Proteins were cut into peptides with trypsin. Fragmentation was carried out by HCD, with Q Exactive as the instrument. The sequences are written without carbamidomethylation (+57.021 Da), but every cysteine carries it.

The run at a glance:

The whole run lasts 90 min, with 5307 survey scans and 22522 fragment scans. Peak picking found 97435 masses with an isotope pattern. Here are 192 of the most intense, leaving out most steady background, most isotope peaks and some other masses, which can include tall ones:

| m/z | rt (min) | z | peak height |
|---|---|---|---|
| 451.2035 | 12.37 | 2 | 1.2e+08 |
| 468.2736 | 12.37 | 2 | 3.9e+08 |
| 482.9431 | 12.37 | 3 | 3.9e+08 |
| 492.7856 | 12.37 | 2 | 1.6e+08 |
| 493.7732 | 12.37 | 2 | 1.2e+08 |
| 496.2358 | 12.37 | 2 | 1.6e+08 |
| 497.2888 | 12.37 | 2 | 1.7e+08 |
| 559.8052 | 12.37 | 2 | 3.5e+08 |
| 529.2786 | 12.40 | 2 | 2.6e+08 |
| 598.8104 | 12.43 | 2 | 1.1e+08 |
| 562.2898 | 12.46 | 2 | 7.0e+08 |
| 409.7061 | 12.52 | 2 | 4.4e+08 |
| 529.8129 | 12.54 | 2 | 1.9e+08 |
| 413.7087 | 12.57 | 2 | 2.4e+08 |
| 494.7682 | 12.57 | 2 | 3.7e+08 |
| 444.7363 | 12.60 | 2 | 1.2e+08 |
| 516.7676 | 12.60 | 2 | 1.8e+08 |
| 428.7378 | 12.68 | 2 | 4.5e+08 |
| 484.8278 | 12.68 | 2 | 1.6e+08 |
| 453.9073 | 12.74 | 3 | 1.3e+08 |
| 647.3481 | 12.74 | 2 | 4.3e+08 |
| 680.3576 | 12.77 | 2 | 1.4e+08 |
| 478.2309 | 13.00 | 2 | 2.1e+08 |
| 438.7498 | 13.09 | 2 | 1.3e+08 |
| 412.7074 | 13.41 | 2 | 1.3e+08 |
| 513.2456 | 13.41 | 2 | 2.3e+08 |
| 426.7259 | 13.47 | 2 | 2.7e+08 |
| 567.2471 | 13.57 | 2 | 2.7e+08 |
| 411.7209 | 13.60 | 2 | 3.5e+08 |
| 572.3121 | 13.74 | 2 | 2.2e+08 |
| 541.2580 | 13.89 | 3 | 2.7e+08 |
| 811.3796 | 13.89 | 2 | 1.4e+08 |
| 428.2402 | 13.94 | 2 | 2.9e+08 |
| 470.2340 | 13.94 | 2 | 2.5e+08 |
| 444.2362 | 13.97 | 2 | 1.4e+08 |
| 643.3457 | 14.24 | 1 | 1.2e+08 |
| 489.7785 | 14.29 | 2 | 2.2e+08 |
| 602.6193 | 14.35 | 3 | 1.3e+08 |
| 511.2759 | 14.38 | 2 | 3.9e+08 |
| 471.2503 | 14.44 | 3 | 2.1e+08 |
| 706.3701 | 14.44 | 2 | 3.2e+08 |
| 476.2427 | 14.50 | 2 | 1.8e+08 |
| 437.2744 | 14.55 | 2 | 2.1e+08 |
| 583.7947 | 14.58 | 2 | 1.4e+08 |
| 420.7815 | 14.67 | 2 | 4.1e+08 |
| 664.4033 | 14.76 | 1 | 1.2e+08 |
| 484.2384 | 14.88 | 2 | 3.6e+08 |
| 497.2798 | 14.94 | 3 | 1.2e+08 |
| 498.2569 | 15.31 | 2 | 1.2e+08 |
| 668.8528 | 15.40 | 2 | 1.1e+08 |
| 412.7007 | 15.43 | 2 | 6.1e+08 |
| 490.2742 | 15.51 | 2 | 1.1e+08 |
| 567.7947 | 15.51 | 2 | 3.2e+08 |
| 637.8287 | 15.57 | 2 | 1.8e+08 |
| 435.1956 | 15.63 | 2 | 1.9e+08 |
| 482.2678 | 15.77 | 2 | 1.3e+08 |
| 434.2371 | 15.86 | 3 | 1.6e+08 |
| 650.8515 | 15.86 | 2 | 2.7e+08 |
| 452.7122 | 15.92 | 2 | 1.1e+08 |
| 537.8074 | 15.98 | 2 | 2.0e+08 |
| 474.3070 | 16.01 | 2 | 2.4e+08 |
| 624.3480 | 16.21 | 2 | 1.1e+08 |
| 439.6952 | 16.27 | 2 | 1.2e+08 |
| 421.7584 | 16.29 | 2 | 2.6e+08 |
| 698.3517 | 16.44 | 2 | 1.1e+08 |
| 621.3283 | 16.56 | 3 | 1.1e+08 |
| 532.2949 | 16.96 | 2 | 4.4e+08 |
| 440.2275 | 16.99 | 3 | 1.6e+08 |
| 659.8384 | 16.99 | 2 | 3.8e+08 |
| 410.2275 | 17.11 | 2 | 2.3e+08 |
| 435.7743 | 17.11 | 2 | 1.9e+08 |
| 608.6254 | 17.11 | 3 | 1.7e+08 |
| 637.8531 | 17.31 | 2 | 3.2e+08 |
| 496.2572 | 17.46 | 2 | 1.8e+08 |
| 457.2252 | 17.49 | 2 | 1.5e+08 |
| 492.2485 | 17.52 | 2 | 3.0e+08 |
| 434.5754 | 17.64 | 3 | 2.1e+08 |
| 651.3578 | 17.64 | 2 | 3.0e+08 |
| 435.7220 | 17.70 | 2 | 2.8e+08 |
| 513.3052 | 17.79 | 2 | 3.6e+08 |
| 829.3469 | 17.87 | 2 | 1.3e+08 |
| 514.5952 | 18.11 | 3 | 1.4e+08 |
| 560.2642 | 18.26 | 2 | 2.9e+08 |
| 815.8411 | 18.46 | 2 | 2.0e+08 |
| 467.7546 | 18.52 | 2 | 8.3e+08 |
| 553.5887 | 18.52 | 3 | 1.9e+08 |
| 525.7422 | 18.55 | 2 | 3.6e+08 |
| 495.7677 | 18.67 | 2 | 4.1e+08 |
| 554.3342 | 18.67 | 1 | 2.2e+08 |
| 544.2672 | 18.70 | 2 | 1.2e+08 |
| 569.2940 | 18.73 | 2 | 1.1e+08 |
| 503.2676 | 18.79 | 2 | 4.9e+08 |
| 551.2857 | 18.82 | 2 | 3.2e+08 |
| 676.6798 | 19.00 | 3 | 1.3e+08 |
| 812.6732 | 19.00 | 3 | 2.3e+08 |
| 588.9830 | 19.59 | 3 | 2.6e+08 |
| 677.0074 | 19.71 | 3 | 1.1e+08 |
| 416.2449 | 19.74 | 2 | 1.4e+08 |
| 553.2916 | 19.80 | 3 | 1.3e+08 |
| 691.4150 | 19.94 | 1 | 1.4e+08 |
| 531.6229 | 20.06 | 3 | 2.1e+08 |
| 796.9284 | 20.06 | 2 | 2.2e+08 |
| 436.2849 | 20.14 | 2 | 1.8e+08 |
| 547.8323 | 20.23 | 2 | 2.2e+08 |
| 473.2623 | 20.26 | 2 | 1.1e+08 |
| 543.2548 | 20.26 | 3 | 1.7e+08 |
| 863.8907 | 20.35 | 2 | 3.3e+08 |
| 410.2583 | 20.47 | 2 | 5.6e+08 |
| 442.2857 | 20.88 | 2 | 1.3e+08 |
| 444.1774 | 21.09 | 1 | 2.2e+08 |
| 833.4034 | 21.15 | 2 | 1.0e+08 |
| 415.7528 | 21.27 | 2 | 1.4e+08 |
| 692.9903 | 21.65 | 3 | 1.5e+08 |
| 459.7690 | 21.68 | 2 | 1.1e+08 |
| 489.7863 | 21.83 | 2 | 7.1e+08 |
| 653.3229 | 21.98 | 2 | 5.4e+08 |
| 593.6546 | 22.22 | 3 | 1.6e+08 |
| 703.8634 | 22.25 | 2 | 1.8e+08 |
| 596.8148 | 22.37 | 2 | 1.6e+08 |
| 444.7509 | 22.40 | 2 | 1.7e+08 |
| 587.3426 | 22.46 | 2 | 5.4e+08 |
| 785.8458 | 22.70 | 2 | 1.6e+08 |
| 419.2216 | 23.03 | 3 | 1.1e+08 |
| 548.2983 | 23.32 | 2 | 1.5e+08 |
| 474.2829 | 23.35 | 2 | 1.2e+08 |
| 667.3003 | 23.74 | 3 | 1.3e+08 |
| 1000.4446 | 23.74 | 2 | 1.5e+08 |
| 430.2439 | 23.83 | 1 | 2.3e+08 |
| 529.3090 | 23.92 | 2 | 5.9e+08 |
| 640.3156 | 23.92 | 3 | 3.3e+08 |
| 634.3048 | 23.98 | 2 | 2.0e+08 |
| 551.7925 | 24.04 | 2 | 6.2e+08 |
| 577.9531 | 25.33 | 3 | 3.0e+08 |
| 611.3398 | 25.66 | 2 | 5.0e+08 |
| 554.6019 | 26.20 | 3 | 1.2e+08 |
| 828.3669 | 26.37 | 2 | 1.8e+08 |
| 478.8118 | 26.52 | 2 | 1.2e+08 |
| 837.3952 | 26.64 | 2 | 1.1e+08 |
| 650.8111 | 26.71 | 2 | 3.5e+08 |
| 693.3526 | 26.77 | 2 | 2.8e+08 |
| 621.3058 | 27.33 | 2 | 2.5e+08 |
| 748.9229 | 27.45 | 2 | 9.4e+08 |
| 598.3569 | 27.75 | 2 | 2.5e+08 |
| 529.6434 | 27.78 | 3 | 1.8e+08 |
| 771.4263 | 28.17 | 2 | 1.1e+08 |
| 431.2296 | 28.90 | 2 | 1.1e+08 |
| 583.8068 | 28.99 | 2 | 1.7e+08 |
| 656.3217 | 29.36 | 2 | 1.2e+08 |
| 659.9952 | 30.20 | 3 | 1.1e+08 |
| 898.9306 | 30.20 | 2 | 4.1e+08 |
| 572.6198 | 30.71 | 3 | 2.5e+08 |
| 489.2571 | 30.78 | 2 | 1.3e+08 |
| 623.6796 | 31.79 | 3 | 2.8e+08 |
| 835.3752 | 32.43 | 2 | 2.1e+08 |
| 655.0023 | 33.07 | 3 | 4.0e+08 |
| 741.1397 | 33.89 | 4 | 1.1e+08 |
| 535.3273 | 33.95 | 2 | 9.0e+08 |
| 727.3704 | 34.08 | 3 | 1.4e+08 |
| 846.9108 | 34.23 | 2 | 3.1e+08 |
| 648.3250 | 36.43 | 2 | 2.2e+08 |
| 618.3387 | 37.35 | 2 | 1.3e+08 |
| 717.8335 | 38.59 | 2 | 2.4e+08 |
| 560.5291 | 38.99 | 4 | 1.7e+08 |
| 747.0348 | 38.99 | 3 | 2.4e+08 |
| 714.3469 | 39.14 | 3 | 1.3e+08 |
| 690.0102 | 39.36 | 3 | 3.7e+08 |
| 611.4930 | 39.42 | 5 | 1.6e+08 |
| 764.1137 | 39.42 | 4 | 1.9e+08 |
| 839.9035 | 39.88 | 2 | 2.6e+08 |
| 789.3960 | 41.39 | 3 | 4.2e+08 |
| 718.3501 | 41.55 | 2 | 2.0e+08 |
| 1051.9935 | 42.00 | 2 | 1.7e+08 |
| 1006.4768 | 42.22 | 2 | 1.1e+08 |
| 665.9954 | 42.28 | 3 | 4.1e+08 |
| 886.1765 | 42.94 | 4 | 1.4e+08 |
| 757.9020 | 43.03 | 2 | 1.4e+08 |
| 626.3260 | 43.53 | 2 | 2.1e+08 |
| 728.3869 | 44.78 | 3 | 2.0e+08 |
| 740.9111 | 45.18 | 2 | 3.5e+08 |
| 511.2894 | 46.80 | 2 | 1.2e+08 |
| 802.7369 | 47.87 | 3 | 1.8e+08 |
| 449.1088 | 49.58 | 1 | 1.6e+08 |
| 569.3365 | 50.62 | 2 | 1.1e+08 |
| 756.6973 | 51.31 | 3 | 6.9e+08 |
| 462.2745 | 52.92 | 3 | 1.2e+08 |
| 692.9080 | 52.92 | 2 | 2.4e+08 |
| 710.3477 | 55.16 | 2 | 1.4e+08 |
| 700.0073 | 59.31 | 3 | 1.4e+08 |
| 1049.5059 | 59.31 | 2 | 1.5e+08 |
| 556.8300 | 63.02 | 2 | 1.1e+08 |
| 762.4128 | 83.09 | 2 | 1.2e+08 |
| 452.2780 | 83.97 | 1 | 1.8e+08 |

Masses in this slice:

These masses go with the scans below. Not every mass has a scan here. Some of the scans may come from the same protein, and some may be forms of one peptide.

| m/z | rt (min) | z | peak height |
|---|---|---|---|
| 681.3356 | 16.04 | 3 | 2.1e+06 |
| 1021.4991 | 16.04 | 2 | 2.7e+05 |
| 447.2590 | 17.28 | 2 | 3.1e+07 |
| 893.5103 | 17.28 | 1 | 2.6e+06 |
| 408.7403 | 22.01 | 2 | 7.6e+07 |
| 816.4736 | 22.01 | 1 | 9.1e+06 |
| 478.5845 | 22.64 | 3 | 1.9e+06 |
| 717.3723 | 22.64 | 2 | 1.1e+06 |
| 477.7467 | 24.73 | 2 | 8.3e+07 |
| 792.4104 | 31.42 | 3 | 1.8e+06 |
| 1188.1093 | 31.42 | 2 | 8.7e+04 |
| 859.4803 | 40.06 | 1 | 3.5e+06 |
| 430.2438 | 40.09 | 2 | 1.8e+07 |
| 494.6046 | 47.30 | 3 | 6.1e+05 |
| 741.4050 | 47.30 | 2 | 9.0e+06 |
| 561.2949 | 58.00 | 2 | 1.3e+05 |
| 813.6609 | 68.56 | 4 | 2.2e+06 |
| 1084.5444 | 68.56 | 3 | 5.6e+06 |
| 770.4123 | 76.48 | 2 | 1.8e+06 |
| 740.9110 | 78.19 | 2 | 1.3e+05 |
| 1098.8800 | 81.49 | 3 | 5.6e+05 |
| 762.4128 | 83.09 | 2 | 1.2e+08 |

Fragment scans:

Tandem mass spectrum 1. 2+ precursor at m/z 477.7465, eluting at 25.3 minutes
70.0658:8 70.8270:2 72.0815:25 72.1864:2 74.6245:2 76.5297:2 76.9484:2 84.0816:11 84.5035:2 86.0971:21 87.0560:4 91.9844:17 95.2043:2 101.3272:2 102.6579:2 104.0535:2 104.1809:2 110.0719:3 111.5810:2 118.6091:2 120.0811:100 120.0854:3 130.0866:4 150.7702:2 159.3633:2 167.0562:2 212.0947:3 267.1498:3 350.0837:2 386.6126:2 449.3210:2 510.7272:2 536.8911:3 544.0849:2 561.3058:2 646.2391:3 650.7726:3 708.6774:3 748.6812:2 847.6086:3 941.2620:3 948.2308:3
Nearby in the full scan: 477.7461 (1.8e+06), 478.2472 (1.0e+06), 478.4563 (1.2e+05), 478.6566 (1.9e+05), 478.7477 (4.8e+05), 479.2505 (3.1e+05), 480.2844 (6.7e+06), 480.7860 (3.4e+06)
Possible sequences:
* YMVERTR [0.60]
Peak annotations:
  72.0815 imm(V)
  104.0535 imm(M)
  561.3058 y4

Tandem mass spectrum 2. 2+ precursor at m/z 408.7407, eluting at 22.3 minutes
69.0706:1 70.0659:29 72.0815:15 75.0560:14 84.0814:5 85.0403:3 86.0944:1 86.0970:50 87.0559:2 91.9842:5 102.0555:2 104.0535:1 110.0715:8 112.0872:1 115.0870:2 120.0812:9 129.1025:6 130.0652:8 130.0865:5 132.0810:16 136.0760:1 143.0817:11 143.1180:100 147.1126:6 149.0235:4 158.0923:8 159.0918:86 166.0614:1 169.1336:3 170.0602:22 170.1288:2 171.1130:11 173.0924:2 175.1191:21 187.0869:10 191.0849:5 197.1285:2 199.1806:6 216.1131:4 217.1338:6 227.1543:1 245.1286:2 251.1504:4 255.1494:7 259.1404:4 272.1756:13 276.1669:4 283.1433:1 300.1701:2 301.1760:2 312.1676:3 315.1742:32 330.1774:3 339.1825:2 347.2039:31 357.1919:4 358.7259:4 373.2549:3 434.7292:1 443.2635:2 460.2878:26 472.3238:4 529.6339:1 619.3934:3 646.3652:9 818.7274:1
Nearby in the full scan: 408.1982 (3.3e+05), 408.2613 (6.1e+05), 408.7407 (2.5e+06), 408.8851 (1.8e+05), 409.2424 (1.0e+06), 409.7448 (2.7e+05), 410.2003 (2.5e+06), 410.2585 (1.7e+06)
Possible sequences:
* GIWLATR [0.99]
Peak annotations:
  86.0970 imm(L/I)
  112.0872 imm(R-17)
  143.1180 a2
  158.0923 y1-17
  159.0918 imm(W)
  171.1130 b2
  173.0924 int AT
  175.1191 y1
  259.1404 y2-17
  272.1756 int IW-28
  276.1669 y2
  300.1701 int IW
  315.1742 y5-17^2
  330.1774 y3-17
  339.1825 b3-18
  347.2039 y3
  357.1919 b3
  443.2635 y4-17
  460.2878 y4
  646.3652 y5

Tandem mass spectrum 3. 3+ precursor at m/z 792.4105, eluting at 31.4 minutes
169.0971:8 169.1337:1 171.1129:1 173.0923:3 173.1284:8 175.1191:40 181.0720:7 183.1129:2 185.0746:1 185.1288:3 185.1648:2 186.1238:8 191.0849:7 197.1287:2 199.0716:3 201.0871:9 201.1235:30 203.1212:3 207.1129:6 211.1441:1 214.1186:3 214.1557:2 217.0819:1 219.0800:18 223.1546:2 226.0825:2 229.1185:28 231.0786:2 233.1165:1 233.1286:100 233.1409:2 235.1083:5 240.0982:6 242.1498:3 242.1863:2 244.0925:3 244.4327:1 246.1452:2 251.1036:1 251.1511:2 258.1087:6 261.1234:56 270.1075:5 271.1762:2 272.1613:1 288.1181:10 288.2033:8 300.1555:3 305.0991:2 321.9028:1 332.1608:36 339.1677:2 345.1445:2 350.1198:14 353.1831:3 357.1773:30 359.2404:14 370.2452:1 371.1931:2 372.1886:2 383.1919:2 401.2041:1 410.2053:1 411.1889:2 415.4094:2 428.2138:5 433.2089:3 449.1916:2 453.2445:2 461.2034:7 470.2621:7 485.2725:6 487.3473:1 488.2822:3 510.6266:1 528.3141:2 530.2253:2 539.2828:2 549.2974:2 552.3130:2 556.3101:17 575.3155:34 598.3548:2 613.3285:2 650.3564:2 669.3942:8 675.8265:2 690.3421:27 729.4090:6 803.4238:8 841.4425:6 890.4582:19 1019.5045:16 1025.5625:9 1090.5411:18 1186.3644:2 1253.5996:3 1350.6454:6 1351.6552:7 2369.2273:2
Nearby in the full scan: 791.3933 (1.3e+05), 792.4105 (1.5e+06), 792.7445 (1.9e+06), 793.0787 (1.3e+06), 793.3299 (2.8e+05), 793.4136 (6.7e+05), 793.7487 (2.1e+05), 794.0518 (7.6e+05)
Possible sequences:
* VEQLKQDLAPYAESLDSEALR [0.99]
Peak annotations:
  169.0971 int AP
  173.0923 int AE-28
  175.1191 y1
  185.1288 int LA
  199.0716 int ES-18
  201.0871 int AE
  201.1235 a2
  207.1129 int YA-28
  214.1557 int QL-28
  217.0819 int ES
  229.1185 b2
  233.1286 int PY-28
  235.1083 int YA
  240.0982 int EQ-18
  242.1498 int QL
  242.1863 int LK
  244.0925 int QD
  258.1087 int EQ
  261.1234 int PY
  270.1075 int AES-18
  271.1762 y2-17
  288.1181 int AES
  288.2033 y2
  300.1555 int DLA
  332.1608 int APY
  339.1677 b3-18
  353.1831 int EQL-18
  357.1773 b3
  359.2404 y3
  370.2452 int QLK
  371.1931 int EQL
  372.1886 int KQD
  401.2041 int AESL
  428.2138 int QDLA
  461.2034 int PYAE
  470.2621 b4
  485.2725 int LKQD
  488.2822 y4
  575.3155 y5
  598.3548 b5
  675.8265 y12^2
  690.3421 y6
  803.4238 y7
  841.4425 b7
  890.4582 y8
  1019.5045 y9
  1025.5625 b9
  1090.5411 y10
  1253.5996 y11
  1350.6454 y12
  1351.6552 y12 M+1

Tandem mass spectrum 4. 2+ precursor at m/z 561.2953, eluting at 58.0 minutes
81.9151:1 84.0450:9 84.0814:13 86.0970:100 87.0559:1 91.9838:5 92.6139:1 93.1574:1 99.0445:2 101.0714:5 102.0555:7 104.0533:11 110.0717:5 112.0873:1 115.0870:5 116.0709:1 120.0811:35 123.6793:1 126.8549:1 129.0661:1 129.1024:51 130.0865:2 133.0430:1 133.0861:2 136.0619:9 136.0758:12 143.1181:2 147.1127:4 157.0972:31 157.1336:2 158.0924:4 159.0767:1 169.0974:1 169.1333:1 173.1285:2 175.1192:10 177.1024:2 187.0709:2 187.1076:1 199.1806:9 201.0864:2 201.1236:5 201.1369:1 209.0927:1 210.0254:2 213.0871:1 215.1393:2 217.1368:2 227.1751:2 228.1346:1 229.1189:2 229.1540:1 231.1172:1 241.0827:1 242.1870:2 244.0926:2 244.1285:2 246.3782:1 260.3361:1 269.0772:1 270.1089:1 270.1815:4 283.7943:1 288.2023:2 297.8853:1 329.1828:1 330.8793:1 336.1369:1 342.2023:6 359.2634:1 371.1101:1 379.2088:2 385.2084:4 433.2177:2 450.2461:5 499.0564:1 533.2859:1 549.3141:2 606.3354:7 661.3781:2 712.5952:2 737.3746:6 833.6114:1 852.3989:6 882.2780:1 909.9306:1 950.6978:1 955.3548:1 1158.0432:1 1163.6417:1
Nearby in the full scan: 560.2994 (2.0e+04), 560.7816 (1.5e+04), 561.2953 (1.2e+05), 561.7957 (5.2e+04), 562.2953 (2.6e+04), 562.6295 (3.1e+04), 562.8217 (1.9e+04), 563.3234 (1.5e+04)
Possible sequences:
* [Carbamyl]-LIDMGVAGFR [0.90]
Peak annotations:
  86.0970 imm(L/I)
  101.0714 int AG-28
  104.0533 imm(M)
  112.0873 imm(R-17)
  120.0811 imm(F)
  129.0661 int AG
  129.1024 a1
  157.0972 b1
  158.0924 y1-17
  175.1192 y1
  201.1236 int ID-28
  228.1346 int GVA
  229.1189 int ID
  242.1870 a2
  270.1815 b2
  379.2088 y3
  385.2084 b3
  433.2177 y4-17
  450.2461 y4
  549.3141 y5
  606.3354 y6
  737.3746 y7
  852.3989 y8

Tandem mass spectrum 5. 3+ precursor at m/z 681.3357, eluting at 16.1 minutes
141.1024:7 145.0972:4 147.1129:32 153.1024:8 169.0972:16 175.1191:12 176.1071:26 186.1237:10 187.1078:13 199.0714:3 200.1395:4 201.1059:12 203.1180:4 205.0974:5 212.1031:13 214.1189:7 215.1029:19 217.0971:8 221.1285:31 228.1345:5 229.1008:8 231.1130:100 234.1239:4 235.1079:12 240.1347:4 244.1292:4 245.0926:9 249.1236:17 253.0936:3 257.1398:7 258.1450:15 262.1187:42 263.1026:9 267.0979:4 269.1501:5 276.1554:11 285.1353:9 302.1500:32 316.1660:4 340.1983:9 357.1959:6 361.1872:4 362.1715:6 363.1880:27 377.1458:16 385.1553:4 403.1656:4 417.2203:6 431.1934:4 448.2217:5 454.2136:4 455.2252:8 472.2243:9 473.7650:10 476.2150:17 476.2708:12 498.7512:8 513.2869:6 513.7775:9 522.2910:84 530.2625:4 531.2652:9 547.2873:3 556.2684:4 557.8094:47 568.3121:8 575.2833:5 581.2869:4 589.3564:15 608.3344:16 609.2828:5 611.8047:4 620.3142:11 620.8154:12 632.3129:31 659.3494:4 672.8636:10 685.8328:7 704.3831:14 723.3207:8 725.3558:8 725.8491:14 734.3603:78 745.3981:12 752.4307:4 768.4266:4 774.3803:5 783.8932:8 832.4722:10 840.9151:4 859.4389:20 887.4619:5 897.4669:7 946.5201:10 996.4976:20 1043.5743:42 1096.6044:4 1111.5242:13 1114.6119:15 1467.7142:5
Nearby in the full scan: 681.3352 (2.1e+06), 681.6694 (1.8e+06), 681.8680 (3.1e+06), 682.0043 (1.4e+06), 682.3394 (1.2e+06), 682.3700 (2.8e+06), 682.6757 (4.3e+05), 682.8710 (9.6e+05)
Possible sequences:
* VDFNVPMKDHNITNNQR [0.99]
Peak annotations:
  175.1191 y1
  187.1078 a2
  215.1029 b2
  357.1959 int PMK
  361.1872 int FNV
  362.1715 b3
  377.1458 int DFN
  417.2203 y3
  448.2217 a4
  472.2243 int PMKD
  476.2150 b4
  498.7512 y8^2
  531.2652 y4
  547.2873 a5
  556.2684 y9^2
  575.2833 b5
  609.2828 int PMKDH
  611.8047 y10-17^2
  620.3142 y10^2
  620.8154 y10^2 M+1
  632.3129 y5
  685.8328 y11^2
  723.3207 int PMKDHN
  725.3558 y12-18^2
  725.8491 y12-17^2
  734.3603 y12^2
  745.3981 y6
  783.8932 y13^2
  840.9151 y14^2
  859.4389 y7
  996.4976 y8
  1111.5242 y9
  1467.7142 y12

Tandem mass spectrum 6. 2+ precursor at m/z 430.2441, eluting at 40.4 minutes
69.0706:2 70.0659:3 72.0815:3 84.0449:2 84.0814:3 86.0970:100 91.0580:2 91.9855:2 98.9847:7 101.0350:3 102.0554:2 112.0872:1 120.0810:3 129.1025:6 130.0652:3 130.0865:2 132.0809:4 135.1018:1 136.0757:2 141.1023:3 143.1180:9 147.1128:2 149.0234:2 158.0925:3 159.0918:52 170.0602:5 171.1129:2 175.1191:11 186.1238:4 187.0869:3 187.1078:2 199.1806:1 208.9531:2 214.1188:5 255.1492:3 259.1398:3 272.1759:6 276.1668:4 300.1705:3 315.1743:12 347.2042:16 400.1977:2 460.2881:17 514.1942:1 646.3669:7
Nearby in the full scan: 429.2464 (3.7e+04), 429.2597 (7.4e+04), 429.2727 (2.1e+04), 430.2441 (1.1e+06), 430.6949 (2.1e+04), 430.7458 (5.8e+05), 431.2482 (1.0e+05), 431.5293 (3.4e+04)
Compared with scan 2, this peptide measures about 43.01 Da heavier. The peaks in common include that scan's y1, y2, y3, y4 and y5. Shifted by that mass: that scan's b2 to 214.1188, b3 to 400.1977.
Possible sequences:
* [Carbamyl]-GIWLATR [0.85]
Peak annotations:
  86.0970 imm(L/I)
  101.0350 b1
  112.0872 imm(R-17)
  158.0925 y1-17
  159.0918 imm(W)
  175.1191 y1
  186.1238 a2
  214.1188 b2
  259.1398 y2-17
  272.1759 int IW-28
  276.1668 y2
  300.1705 int IW
  315.1743 y5-17^2
  347.2042 y3
  400.1977 b3
  460.2881 y4
  646.3669 y5

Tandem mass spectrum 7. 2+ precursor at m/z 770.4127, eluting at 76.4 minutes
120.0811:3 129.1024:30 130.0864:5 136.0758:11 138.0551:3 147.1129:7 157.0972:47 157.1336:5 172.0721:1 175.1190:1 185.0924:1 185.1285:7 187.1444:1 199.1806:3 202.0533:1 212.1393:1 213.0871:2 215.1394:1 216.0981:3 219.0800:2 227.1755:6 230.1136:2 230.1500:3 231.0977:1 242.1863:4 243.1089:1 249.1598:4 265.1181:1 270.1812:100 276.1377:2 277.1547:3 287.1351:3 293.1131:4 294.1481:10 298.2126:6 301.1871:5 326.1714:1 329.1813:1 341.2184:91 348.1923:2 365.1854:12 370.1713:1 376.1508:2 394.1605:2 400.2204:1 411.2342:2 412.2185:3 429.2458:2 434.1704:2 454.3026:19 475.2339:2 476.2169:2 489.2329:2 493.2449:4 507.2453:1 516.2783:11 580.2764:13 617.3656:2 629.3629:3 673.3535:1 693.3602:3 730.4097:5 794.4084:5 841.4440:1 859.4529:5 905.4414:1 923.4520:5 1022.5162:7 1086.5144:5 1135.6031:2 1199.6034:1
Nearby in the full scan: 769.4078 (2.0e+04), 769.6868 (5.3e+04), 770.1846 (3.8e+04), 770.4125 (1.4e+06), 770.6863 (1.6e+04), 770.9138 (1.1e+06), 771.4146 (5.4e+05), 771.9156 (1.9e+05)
Possible sequences:
* [Carbamyl]-LLALYETISQAM[Oxidation]K [0.90]
Peak annotations:
  129.1024 a1
  130.0864 y1-17
  136.0758 imm(Y)
  147.1129 y1
  157.0972 b1
  157.1336 int LA-28
  185.1285 int LA
  187.1444 int TI-28
  213.0871 int ET-18
  215.1394 int TI
  216.0981 int SQ
  219.0800 int AM[Oxidation]
  230.1500 y2-64
  231.0977 int ET
  242.1863 a2
  249.1598 int LY-28
  265.1181 int YE-28
  270.1812 b2
  276.1377 y2-18
  277.1547 int LY
  287.1351 int SQA
  293.1131 int YE
  294.1481 y2
  298.2126 int LAL
  301.1871 y3-64
  329.1813 int ISQ
  341.2184 b3
  348.1923 int ALY
  365.1854 y3
  376.1508 int YET-18
  394.1605 int YET
  400.2204 int ISQA
  429.2458 y4-64
  434.1704 int SQAM[Oxidation]
  454.3026 b4
  475.2339 y4-18
  476.2169 y4-17
  493.2449 y4
  507.2453 int LYET
  516.2783 y5-64
  580.2764 y5
  617.3656 b5
  629.3629 y6-64
  693.3602 y6
  730.4097 y7-64
  794.4084 y7
  859.4529 y8-64
  905.4414 y8-18
  923.4520 y8
  1022.5162 y9-64
  1086.5144 y9
  1135.6031 y10-64
  1199.6034 y10

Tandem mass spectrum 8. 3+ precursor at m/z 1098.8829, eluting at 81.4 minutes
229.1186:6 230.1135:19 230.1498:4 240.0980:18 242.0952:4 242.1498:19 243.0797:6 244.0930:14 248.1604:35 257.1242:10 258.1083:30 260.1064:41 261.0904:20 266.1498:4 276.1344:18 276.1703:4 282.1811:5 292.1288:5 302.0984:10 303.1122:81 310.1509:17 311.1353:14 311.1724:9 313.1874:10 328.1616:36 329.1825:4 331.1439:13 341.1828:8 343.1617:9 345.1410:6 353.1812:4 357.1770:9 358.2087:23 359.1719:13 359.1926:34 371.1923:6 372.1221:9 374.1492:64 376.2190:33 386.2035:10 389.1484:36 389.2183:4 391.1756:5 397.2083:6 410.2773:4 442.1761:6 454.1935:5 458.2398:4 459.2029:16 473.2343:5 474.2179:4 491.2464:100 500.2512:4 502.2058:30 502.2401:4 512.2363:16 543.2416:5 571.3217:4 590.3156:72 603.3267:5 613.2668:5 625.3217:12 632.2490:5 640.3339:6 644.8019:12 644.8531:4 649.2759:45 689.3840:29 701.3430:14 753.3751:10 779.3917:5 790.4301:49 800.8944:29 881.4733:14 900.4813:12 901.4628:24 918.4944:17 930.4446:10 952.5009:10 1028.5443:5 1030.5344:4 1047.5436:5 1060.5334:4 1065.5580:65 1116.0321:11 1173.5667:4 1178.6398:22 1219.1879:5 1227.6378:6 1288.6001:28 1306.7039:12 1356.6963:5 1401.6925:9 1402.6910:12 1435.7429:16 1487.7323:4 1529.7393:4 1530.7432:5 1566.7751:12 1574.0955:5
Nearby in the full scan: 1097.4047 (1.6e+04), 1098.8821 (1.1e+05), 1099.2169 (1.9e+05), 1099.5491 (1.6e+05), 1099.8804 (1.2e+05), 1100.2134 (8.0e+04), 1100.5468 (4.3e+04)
Possible sequences:
* [Carbamyl]-MQAQFKPLADDLQAQMEQLFQTVVDQTK [0.55]
Peak annotations:
  229.1186 int DL
  230.1135 int QT
  230.1498 y2-18
  240.0980 int EQ-18
  242.1498 int LQ
  243.0797 int ME-18
  244.0930 int DQ
  248.1604 y2
  258.1083 int EQ
  260.1064 int QM
  261.0904 int ME
  276.1344 int QF
  276.1703 int FK
  282.1811 int PLA
  302.0984 int ADD
  303.1122 b2
  311.1724 int QTV-18
  313.1874 int LQA
  328.1616 int QAQ
  329.1825 int QTV
  331.1439 int AQM
  343.1617 int VDQ
  345.1410 int DQT
  353.1812 int EQL-18
  357.1770 int DLQ
  358.2087 y3-18
  359.1926 y3-17
  371.1923 int EQL
  374.1492 b3
  376.2190 y3
  389.1484 int QME
  389.2183 int QLF
  397.2083 int PLAD
  410.2773 int KPLA
  459.2029 int QAQM
  473.2343 y4-18
  474.2179 y4-17
  491.2464 y4
  502.2058 b4
  512.2363 int PLADD
  590.3156 y5
  625.3217 int PLADDL
  632.2490 b5-17
  644.8019 b11^2
  644.8531 y11-18^2
  649.2759 b5
  689.3840 y6
  701.3430 b12^2
  790.4301 y7
  800.8944 b14^2
  900.4813 y8-18
  901.4628 y8-17
  918.4944 y8
  930.4446 b16^2
  1047.5436 y9-18
  1065.5580 y9
  1173.5667 b10
  1178.6398 y10
  1288.6001 b11
  1306.7039 y11
  1401.6925 b12
  1402.6910 b24^2
  1435.7429 y12
  1529.7393 b13
  1530.7432 b13 M+1
  1566.7751 y13

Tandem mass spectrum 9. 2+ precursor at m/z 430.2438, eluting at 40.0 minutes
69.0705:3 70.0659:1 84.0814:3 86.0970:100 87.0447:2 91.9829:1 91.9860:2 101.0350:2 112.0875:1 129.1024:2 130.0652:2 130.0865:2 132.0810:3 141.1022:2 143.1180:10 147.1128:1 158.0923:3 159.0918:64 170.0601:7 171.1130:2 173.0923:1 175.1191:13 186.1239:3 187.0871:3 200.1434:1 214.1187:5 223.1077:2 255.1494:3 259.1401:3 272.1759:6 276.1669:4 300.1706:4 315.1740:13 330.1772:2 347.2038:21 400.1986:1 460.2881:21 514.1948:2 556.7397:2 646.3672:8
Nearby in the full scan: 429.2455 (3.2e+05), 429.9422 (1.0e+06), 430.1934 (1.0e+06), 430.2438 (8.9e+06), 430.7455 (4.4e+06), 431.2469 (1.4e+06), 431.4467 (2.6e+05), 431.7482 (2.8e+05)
The same precursor as scan 6 and at about the same time. Shared peaks include that scan's b1, b2, b3, y1, y2, y3, y4 and y5.
Possible sequences:
* [Carbamyl]-GIWLATR [0.90]
Peak annotations:
  86.0970 imm(L/I)
  101.0350 b1
  112.0875 imm(R-17)
  158.0923 y1-17
  159.0918 imm(W)
  173.0923 int AT
  175.1191 y1
  186.1239 a2
  214.1187 b2
  259.1401 y2-17
  272.1759 int IW-28
  276.1669 y2
  300.1706 int IW
  315.1740 y5-17^2
  330.1772 y3-17
  347.2038 y3
  400.1986 b3
  460.2881 y4
  646.3672 y5

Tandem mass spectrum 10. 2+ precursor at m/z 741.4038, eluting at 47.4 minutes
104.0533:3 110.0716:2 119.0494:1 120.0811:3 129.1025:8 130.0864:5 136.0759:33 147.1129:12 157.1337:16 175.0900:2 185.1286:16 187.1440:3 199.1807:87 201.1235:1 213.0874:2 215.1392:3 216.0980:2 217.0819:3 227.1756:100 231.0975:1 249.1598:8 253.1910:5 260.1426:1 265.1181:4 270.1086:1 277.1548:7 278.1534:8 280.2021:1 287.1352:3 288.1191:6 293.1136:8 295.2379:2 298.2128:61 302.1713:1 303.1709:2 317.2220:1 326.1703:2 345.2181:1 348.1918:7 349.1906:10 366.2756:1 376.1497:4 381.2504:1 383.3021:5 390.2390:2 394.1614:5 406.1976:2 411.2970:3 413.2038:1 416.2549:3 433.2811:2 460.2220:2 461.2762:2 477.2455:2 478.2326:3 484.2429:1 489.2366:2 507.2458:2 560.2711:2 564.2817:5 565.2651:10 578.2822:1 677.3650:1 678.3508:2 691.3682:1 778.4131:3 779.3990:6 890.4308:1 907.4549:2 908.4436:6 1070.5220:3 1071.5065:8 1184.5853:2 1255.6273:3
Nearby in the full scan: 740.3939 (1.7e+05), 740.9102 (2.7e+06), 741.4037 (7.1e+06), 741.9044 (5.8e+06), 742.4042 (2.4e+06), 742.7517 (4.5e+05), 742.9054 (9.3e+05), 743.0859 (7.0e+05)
Possible sequences:
* LLALYETISQ[Deamidated]AMK [0.95]
Peak annotations:
  104.0533 imm(M)
  129.1025 y1-18
  130.0864 y1-17
  136.0759 imm(Y)
  147.1129 y1
  157.1337 int LA-28
  185.1286 int LA
  187.1440 int TI-28
  199.1807 a2
  201.1235 int IS
  213.0874 int ET-18
  215.1392 int TI
  217.0819 int SQ[Deamidated]
  227.1756 b2
  231.0975 int ET
  249.1598 int LY-28
  260.1426 y2-18
  265.1181 int YE-28
  270.1086 int SQ[Deamidated]A-18
  277.1548 int LY
  278.1534 y2
  280.2021 b3-18
  288.1191 int SQ[Deamidated]A
  293.1136 int YE
  298.2128 b3
  302.1713 int TIS
  348.1918 int ALY
  349.1906 y3
  376.1497 int YET-18
  383.3021 a4
  394.1614 int YET
  406.1976 int LYE
  411.2970 b4
  460.2220 y4-18
  461.2762 int LALY
  478.2326 y4
  507.2458 int LYET
  565.2651 y5
  678.3508 y6
  779.3990 y7
  890.4308 y8-18
  908.4436 y8
  1071.5065 y9
  1184.5853 y10
  1255.6273 y11

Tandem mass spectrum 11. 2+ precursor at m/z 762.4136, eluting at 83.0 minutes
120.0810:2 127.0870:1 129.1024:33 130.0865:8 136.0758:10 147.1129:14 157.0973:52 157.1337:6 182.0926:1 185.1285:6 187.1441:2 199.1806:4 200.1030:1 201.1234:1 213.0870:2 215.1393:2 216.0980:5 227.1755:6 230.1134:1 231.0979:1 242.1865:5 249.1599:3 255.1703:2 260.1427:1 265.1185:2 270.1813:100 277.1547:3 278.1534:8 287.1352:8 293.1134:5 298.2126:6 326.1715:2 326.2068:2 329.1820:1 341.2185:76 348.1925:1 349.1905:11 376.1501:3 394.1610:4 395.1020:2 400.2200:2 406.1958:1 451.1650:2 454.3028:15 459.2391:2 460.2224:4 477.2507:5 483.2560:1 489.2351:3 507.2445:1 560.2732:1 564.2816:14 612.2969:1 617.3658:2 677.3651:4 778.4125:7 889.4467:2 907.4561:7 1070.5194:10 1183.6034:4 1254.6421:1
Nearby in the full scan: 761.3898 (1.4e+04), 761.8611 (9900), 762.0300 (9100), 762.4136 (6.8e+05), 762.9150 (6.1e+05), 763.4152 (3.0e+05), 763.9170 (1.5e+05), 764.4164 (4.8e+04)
Compared with scan 7, this peptide measures about 16.00 Da lighter. Shared peaks include that scan's b1, b2, b3, b4, b5 and y1. Moved by the same mass: that scan's y2 to 278.1534, y3 to 349.1905, y4 to 477.2507, y5 to 564.2816, y6 to 677.3651.
Possible sequences:
* [Carbamyl]-LLALYETISQAMK [0.90]
Peak annotations:
  129.1024 a1
  130.0865 y1-17
  136.0758 imm(Y)
  147.1129 y1
  157.0973 b1
  157.1337 int LA-28
  185.1285 int LA
  187.1441 int TI-28
  200.1030 int QA
  201.1234 int IS
  213.0870 int ET-18
  215.1393 int TI
  216.0980 int SQ
  231.0979 int ET
  242.1865 a2
  249.1599 int LY-28
  260.1427 y2-18
  265.1185 int YE-28
  270.1813 b2
  277.1547 int LY
  278.1534 y2
  287.1352 int SQA
  293.1134 int YE
  298.2126 int LAL
  329.1820 int ISQ
  341.2185 b3
  348.1925 int ALY
  349.1905 y3
  376.1501 int YET-18
  394.1610 int YET
  400.2200 int ISQA
  406.1958 int LYE
  454.3028 b4
  459.2391 y4-18
  460.2224 y4-17
  477.2507 y4
  507.2445 int LYET
  564.2816 y5
  617.3658 b5
  677.3651 y6
  778.4125 y7
  889.4467 y8-18
  907.4561 y8
  1070.5194 y9
  1183.6034 y10
  1254.6421 y11

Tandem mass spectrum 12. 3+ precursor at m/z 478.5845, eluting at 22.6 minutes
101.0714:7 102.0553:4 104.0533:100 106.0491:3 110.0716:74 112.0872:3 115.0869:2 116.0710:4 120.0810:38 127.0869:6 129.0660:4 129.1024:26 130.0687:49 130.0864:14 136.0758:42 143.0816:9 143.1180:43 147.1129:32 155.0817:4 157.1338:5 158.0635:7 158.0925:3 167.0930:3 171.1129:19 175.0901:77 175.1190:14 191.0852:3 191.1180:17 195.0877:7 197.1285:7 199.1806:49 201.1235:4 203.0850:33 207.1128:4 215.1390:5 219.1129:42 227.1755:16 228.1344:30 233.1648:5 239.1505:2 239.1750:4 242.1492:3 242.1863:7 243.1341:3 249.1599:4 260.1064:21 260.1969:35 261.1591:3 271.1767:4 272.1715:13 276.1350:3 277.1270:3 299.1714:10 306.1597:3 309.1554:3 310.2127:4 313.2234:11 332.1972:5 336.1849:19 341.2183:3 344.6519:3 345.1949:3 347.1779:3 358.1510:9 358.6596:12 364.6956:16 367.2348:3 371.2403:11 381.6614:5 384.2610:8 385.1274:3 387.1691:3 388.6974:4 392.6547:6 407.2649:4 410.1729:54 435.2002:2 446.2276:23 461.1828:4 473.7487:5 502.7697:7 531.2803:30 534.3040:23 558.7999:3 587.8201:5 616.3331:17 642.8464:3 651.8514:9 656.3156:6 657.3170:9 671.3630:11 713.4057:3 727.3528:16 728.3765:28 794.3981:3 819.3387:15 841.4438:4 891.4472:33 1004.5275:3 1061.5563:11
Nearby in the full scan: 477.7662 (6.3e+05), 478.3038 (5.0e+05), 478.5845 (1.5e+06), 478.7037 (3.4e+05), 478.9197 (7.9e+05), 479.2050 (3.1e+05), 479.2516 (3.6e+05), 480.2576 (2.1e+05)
Possible sequences:
* MAGLGLYGHYVRP [0.99]
Peak annotations:
  101.0714 int AG-28
  104.0533 imm(M)
  110.0716 imm(H)
  112.0872 imm(R-17)
  116.0710 y1
  129.0660 int AG
  136.0758 imm(Y)
  143.1180 int GL-28
  167.0930 int GH-28
  171.1129 int GL
  175.0901 a2
  195.0877 int GH
  203.0850 b2
  228.1344 int GLG
  242.1492 int AGL
  260.1064 b3
  272.1715 y2
  299.1714 int AGLG
  336.1849 y5^2
  341.2183 int GLGL
  358.1510 int YGH
  364.6956 y6^2
  371.2403 y3
  446.2276 y7^2
  502.7697 y8^2
  531.2803 y9^2
  534.3040 y4
  587.8201 y10^2
  616.3331 y11^2
  651.8514 y12^2
  671.3630 y5
  891.4472 y7
  1004.5275 y8
  1061.5563 y9

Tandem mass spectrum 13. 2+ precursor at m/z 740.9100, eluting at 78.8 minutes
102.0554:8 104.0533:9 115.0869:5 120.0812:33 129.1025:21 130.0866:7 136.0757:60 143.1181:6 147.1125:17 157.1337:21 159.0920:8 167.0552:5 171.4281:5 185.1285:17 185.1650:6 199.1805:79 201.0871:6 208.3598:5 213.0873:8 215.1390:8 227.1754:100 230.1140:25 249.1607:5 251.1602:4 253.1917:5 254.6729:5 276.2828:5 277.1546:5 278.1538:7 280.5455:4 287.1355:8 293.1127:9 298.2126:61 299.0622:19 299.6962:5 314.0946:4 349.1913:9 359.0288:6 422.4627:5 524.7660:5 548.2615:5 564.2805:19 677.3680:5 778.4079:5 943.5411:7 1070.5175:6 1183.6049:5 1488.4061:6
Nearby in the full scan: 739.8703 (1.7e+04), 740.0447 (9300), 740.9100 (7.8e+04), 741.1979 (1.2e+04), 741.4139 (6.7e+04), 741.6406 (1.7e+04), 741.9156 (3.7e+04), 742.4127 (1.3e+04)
Against scan 10, the neutral mass is about 0.99 Da lighter. Recurring here: that scan's b2, b3, y1, y2 and y3. Moved by the same mass: scan 10's y5 to 564.2805, y6 to 677.3680, y7 to 778.4079, y9 to 1070.5175, y10 to 1183.6049.
Possible sequences:
* LLALYETISQAMK [0.99]
Peak annotations:
  102.0554 imm(E)
  104.0533 imm(M)
  129.1025 y1-18
  130.0866 y1-17
  136.0757 imm(Y)
  147.1125 y1
  157.1337 int LA-28
  185.1285 int LA
  199.1805 a2
  215.1390 int TI
  227.1754 b2
  249.1607 int LY-28
  277.1546 int LY
  278.1538 y2
  287.1355 int SQA
  293.1127 int YE
  298.2126 b3
  349.1913 y3
  564.2805 y5
  677.3680 y6
  778.4079 y7
  1070.5175 y9
  1183.6049 y10

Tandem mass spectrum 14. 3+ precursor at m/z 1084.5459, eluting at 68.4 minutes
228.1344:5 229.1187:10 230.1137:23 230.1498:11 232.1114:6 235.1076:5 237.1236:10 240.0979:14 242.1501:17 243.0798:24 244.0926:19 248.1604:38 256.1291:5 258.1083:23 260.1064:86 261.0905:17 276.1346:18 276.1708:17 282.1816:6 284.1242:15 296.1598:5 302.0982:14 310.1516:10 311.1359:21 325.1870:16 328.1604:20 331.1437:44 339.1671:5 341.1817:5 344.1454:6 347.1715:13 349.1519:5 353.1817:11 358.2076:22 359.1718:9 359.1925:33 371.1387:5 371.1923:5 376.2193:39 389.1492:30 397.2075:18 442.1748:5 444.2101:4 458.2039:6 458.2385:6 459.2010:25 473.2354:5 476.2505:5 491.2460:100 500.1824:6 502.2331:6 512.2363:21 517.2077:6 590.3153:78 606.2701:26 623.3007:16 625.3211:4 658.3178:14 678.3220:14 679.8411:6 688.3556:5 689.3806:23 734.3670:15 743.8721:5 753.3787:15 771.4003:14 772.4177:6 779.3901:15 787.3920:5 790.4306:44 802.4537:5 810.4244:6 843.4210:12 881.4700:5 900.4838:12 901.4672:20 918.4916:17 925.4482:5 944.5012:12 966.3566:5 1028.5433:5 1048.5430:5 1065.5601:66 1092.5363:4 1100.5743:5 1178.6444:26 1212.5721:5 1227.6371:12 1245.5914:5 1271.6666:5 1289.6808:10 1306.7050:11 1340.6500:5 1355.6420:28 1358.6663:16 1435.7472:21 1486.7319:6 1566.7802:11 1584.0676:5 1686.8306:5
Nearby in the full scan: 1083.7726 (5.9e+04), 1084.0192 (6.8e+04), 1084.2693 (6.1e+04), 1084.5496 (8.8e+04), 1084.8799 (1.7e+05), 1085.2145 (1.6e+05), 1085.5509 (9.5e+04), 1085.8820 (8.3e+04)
Possible sequences:
* MQAQFKPLADDLQAQMEQLFQTVVDQTK [0.99]
Peak annotations:
  229.1187 int DL
  230.1137 int QT
  230.1498 y2-18
  232.1114 a2
  237.1236 y4-18^2
  240.0979 int EQ-18
  242.1501 int LQ
  243.0798 b2-17
  244.0926 int DQ
  248.1604 y2
  258.1083 int EQ
  260.1064 b2
  261.0905 int ME
  276.1346 int QF
  276.1708 int FK
  282.1816 int PLA
  302.0982 int ADD
  328.1604 int QAQ
  331.1437 b3
  344.1454 int DDL
  347.1715 int AQF
  353.1817 int EQL-18
  358.2076 y3-18
  359.1718 b6-17^2
  359.1925 y3-17
  371.1387 int QME-18
  371.1923 int EQL
  376.2193 y3
  389.1492 int QME
  397.2075 int PLAD
  442.1748 b4-17
  444.2101 int VDQT
  459.2010 b4
  473.2354 y4-18
  476.2505 int FQTV
  491.2460 y4
  502.2331 int MEQL
  512.2363 int PLADD
  517.2077 int QMEQ
  590.3153 y5
  606.2701 b5
  623.3007 b11^2
  625.3211 int PLADDL
  679.8411 b12^2
  689.3806 y6
  734.3670 b6
  743.8721 b13^2
  772.4177 y7-18
  779.3901 b14^2
  790.4306 y7
  843.4210 b15^2
  900.4838 y8-18
  901.4672 y8-17
  918.4916 y8
  944.5012 b8
  1065.5601 y9
  1178.6444 y10
  1245.5914 b11
  1289.6808 y11-17
  1306.7050 y11
  1358.6663 b12
  1435.7472 y12
  1486.7319 b13
  1566.7802 y13

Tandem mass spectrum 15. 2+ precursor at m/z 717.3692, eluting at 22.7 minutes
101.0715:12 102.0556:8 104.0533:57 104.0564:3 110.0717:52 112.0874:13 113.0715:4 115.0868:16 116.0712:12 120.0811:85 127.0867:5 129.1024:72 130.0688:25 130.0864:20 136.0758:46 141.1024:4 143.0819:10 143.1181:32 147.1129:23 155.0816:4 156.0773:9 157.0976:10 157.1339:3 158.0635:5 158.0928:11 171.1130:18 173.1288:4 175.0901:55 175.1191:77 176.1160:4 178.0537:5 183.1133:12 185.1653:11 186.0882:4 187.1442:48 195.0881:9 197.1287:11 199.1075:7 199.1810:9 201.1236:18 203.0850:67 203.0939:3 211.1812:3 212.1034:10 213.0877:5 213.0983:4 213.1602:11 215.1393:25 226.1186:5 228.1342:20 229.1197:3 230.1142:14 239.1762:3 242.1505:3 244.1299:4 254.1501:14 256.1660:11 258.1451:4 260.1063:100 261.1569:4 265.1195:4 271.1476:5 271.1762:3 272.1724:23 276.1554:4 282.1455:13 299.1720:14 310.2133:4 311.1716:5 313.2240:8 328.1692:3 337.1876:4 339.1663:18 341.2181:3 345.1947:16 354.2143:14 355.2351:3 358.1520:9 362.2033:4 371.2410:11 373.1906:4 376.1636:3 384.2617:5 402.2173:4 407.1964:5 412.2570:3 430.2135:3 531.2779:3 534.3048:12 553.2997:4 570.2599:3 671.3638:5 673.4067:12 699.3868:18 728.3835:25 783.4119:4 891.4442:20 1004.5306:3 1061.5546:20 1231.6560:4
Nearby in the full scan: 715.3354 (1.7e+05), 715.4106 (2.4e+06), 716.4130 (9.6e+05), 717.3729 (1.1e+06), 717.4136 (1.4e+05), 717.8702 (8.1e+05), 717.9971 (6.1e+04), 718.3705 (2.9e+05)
Same neutral mass as scan 12, at another charge and at about the same time. Shared peaks include that scan's y2, y3, y4, y5, y7, y8, y9 and y9^2.
Possible sequences:
* MAGLGLYGHYVRP [0.90]
Peak annotations:
  104.0533 imm(M)
  110.0717 imm(H)
  112.0874 imm(R-17)
  116.0712 y1
  136.0758 imm(Y)
  175.0901 a2
  203.0850 b2
  228.1342 int GLG
  242.1505 int AGL
  260.1063 b3
  272.1724 y2
  299.1720 int AGLG
  341.2181 int GLGL
  345.1947 a4
  354.2143 y3-17
  358.1520 int YGH
  371.2410 y3
  373.1906 b4
  402.2173 a5
  430.2135 b5
  531.2779 y9^2
  534.3048 y4
  671.3638 y5
  728.3835 y6
  891.4442 y7
  1004.5306 y8
  1061.5546 y9
  1231.6560 y11

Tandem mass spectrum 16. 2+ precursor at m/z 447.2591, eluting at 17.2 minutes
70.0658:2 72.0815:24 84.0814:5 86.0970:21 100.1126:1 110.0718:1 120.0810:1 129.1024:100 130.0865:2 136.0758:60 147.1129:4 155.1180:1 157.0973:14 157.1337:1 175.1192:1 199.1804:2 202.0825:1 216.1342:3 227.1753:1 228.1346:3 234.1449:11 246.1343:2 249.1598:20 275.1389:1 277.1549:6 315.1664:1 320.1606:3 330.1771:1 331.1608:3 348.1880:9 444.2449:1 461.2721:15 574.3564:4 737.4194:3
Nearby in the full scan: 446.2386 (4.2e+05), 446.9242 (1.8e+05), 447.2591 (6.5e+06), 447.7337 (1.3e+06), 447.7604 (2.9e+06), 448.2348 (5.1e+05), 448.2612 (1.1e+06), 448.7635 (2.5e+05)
Possible sequences:
* GVYILNSK [0.99]
Peak annotations:
  72.0815 imm(V)
  84.0814 imm(K-17)
  86.0970 imm(L/I)
  129.1024 a2
  130.0865 y1-17
  136.0758 imm(Y)
  147.1129 y1
  157.0973 b2
  199.1804 int IL-28
  202.0825 int NS
  216.1342 y2-18
  227.1753 int IL
  228.1346 int LN
  234.1449 y2
  249.1598 int YI-28
  277.1549 int YI
  315.1664 int LNS
  320.1606 b3
  330.1771 y3-18
  331.1608 y3-17
  348.1880 y3
  444.2449 y4-17
  461.2721 y4
  574.3564 y5
  737.4194 y6

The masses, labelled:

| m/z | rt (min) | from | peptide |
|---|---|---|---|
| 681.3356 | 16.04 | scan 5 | VDFNVPMKDHNITNNQR |
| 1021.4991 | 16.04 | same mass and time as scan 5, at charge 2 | VDFNVPMKDHNITNNQR |
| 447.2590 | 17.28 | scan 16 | GVYILNSK |
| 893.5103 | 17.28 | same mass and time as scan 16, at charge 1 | GVYILNSK |
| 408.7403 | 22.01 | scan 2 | GIWLATR |
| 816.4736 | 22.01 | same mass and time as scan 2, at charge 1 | GIWLATR |
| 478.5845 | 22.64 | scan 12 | MAGLGLYGHYVRP |
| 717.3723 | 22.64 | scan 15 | MAGLGLYGHYVRP |
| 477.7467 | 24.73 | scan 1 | YMVERTR (uncertain) |
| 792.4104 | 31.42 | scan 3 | VEQLKQDLAPYAESLDSEALR |
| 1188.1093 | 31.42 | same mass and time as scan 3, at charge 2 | VEQLKQDLAPYAESLDSEALR |
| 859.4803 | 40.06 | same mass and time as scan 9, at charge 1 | [Carbamyl]-GIWLATR |
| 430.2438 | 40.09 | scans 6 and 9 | [Carbamyl]-GIWLATR |
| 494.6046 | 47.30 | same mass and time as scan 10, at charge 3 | LLALYETISQ[Deamidated]AMK |
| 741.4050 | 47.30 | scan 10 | LLALYETISQ[Deamidated]AMK |
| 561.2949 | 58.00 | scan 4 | [Carbamyl]-LIDMGVAGFR |
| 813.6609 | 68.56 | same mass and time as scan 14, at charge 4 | MQAQFKPLADDLQAQMEQLFQTVVDQTK |
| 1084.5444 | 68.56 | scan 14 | MQAQFKPLADDLQAQMEQLFQTVVDQTK |
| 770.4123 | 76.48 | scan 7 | [Carbamyl]-LLALYETISQAM[Oxidation]K |
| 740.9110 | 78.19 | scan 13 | LLALYETISQAMK |
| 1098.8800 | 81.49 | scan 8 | [Carbamyl]-MQAQFKPLADDLQAQMEQLFQTVVDQTK (uncertain) |
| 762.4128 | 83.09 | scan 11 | [Carbamyl]-LLALYETISQAMK |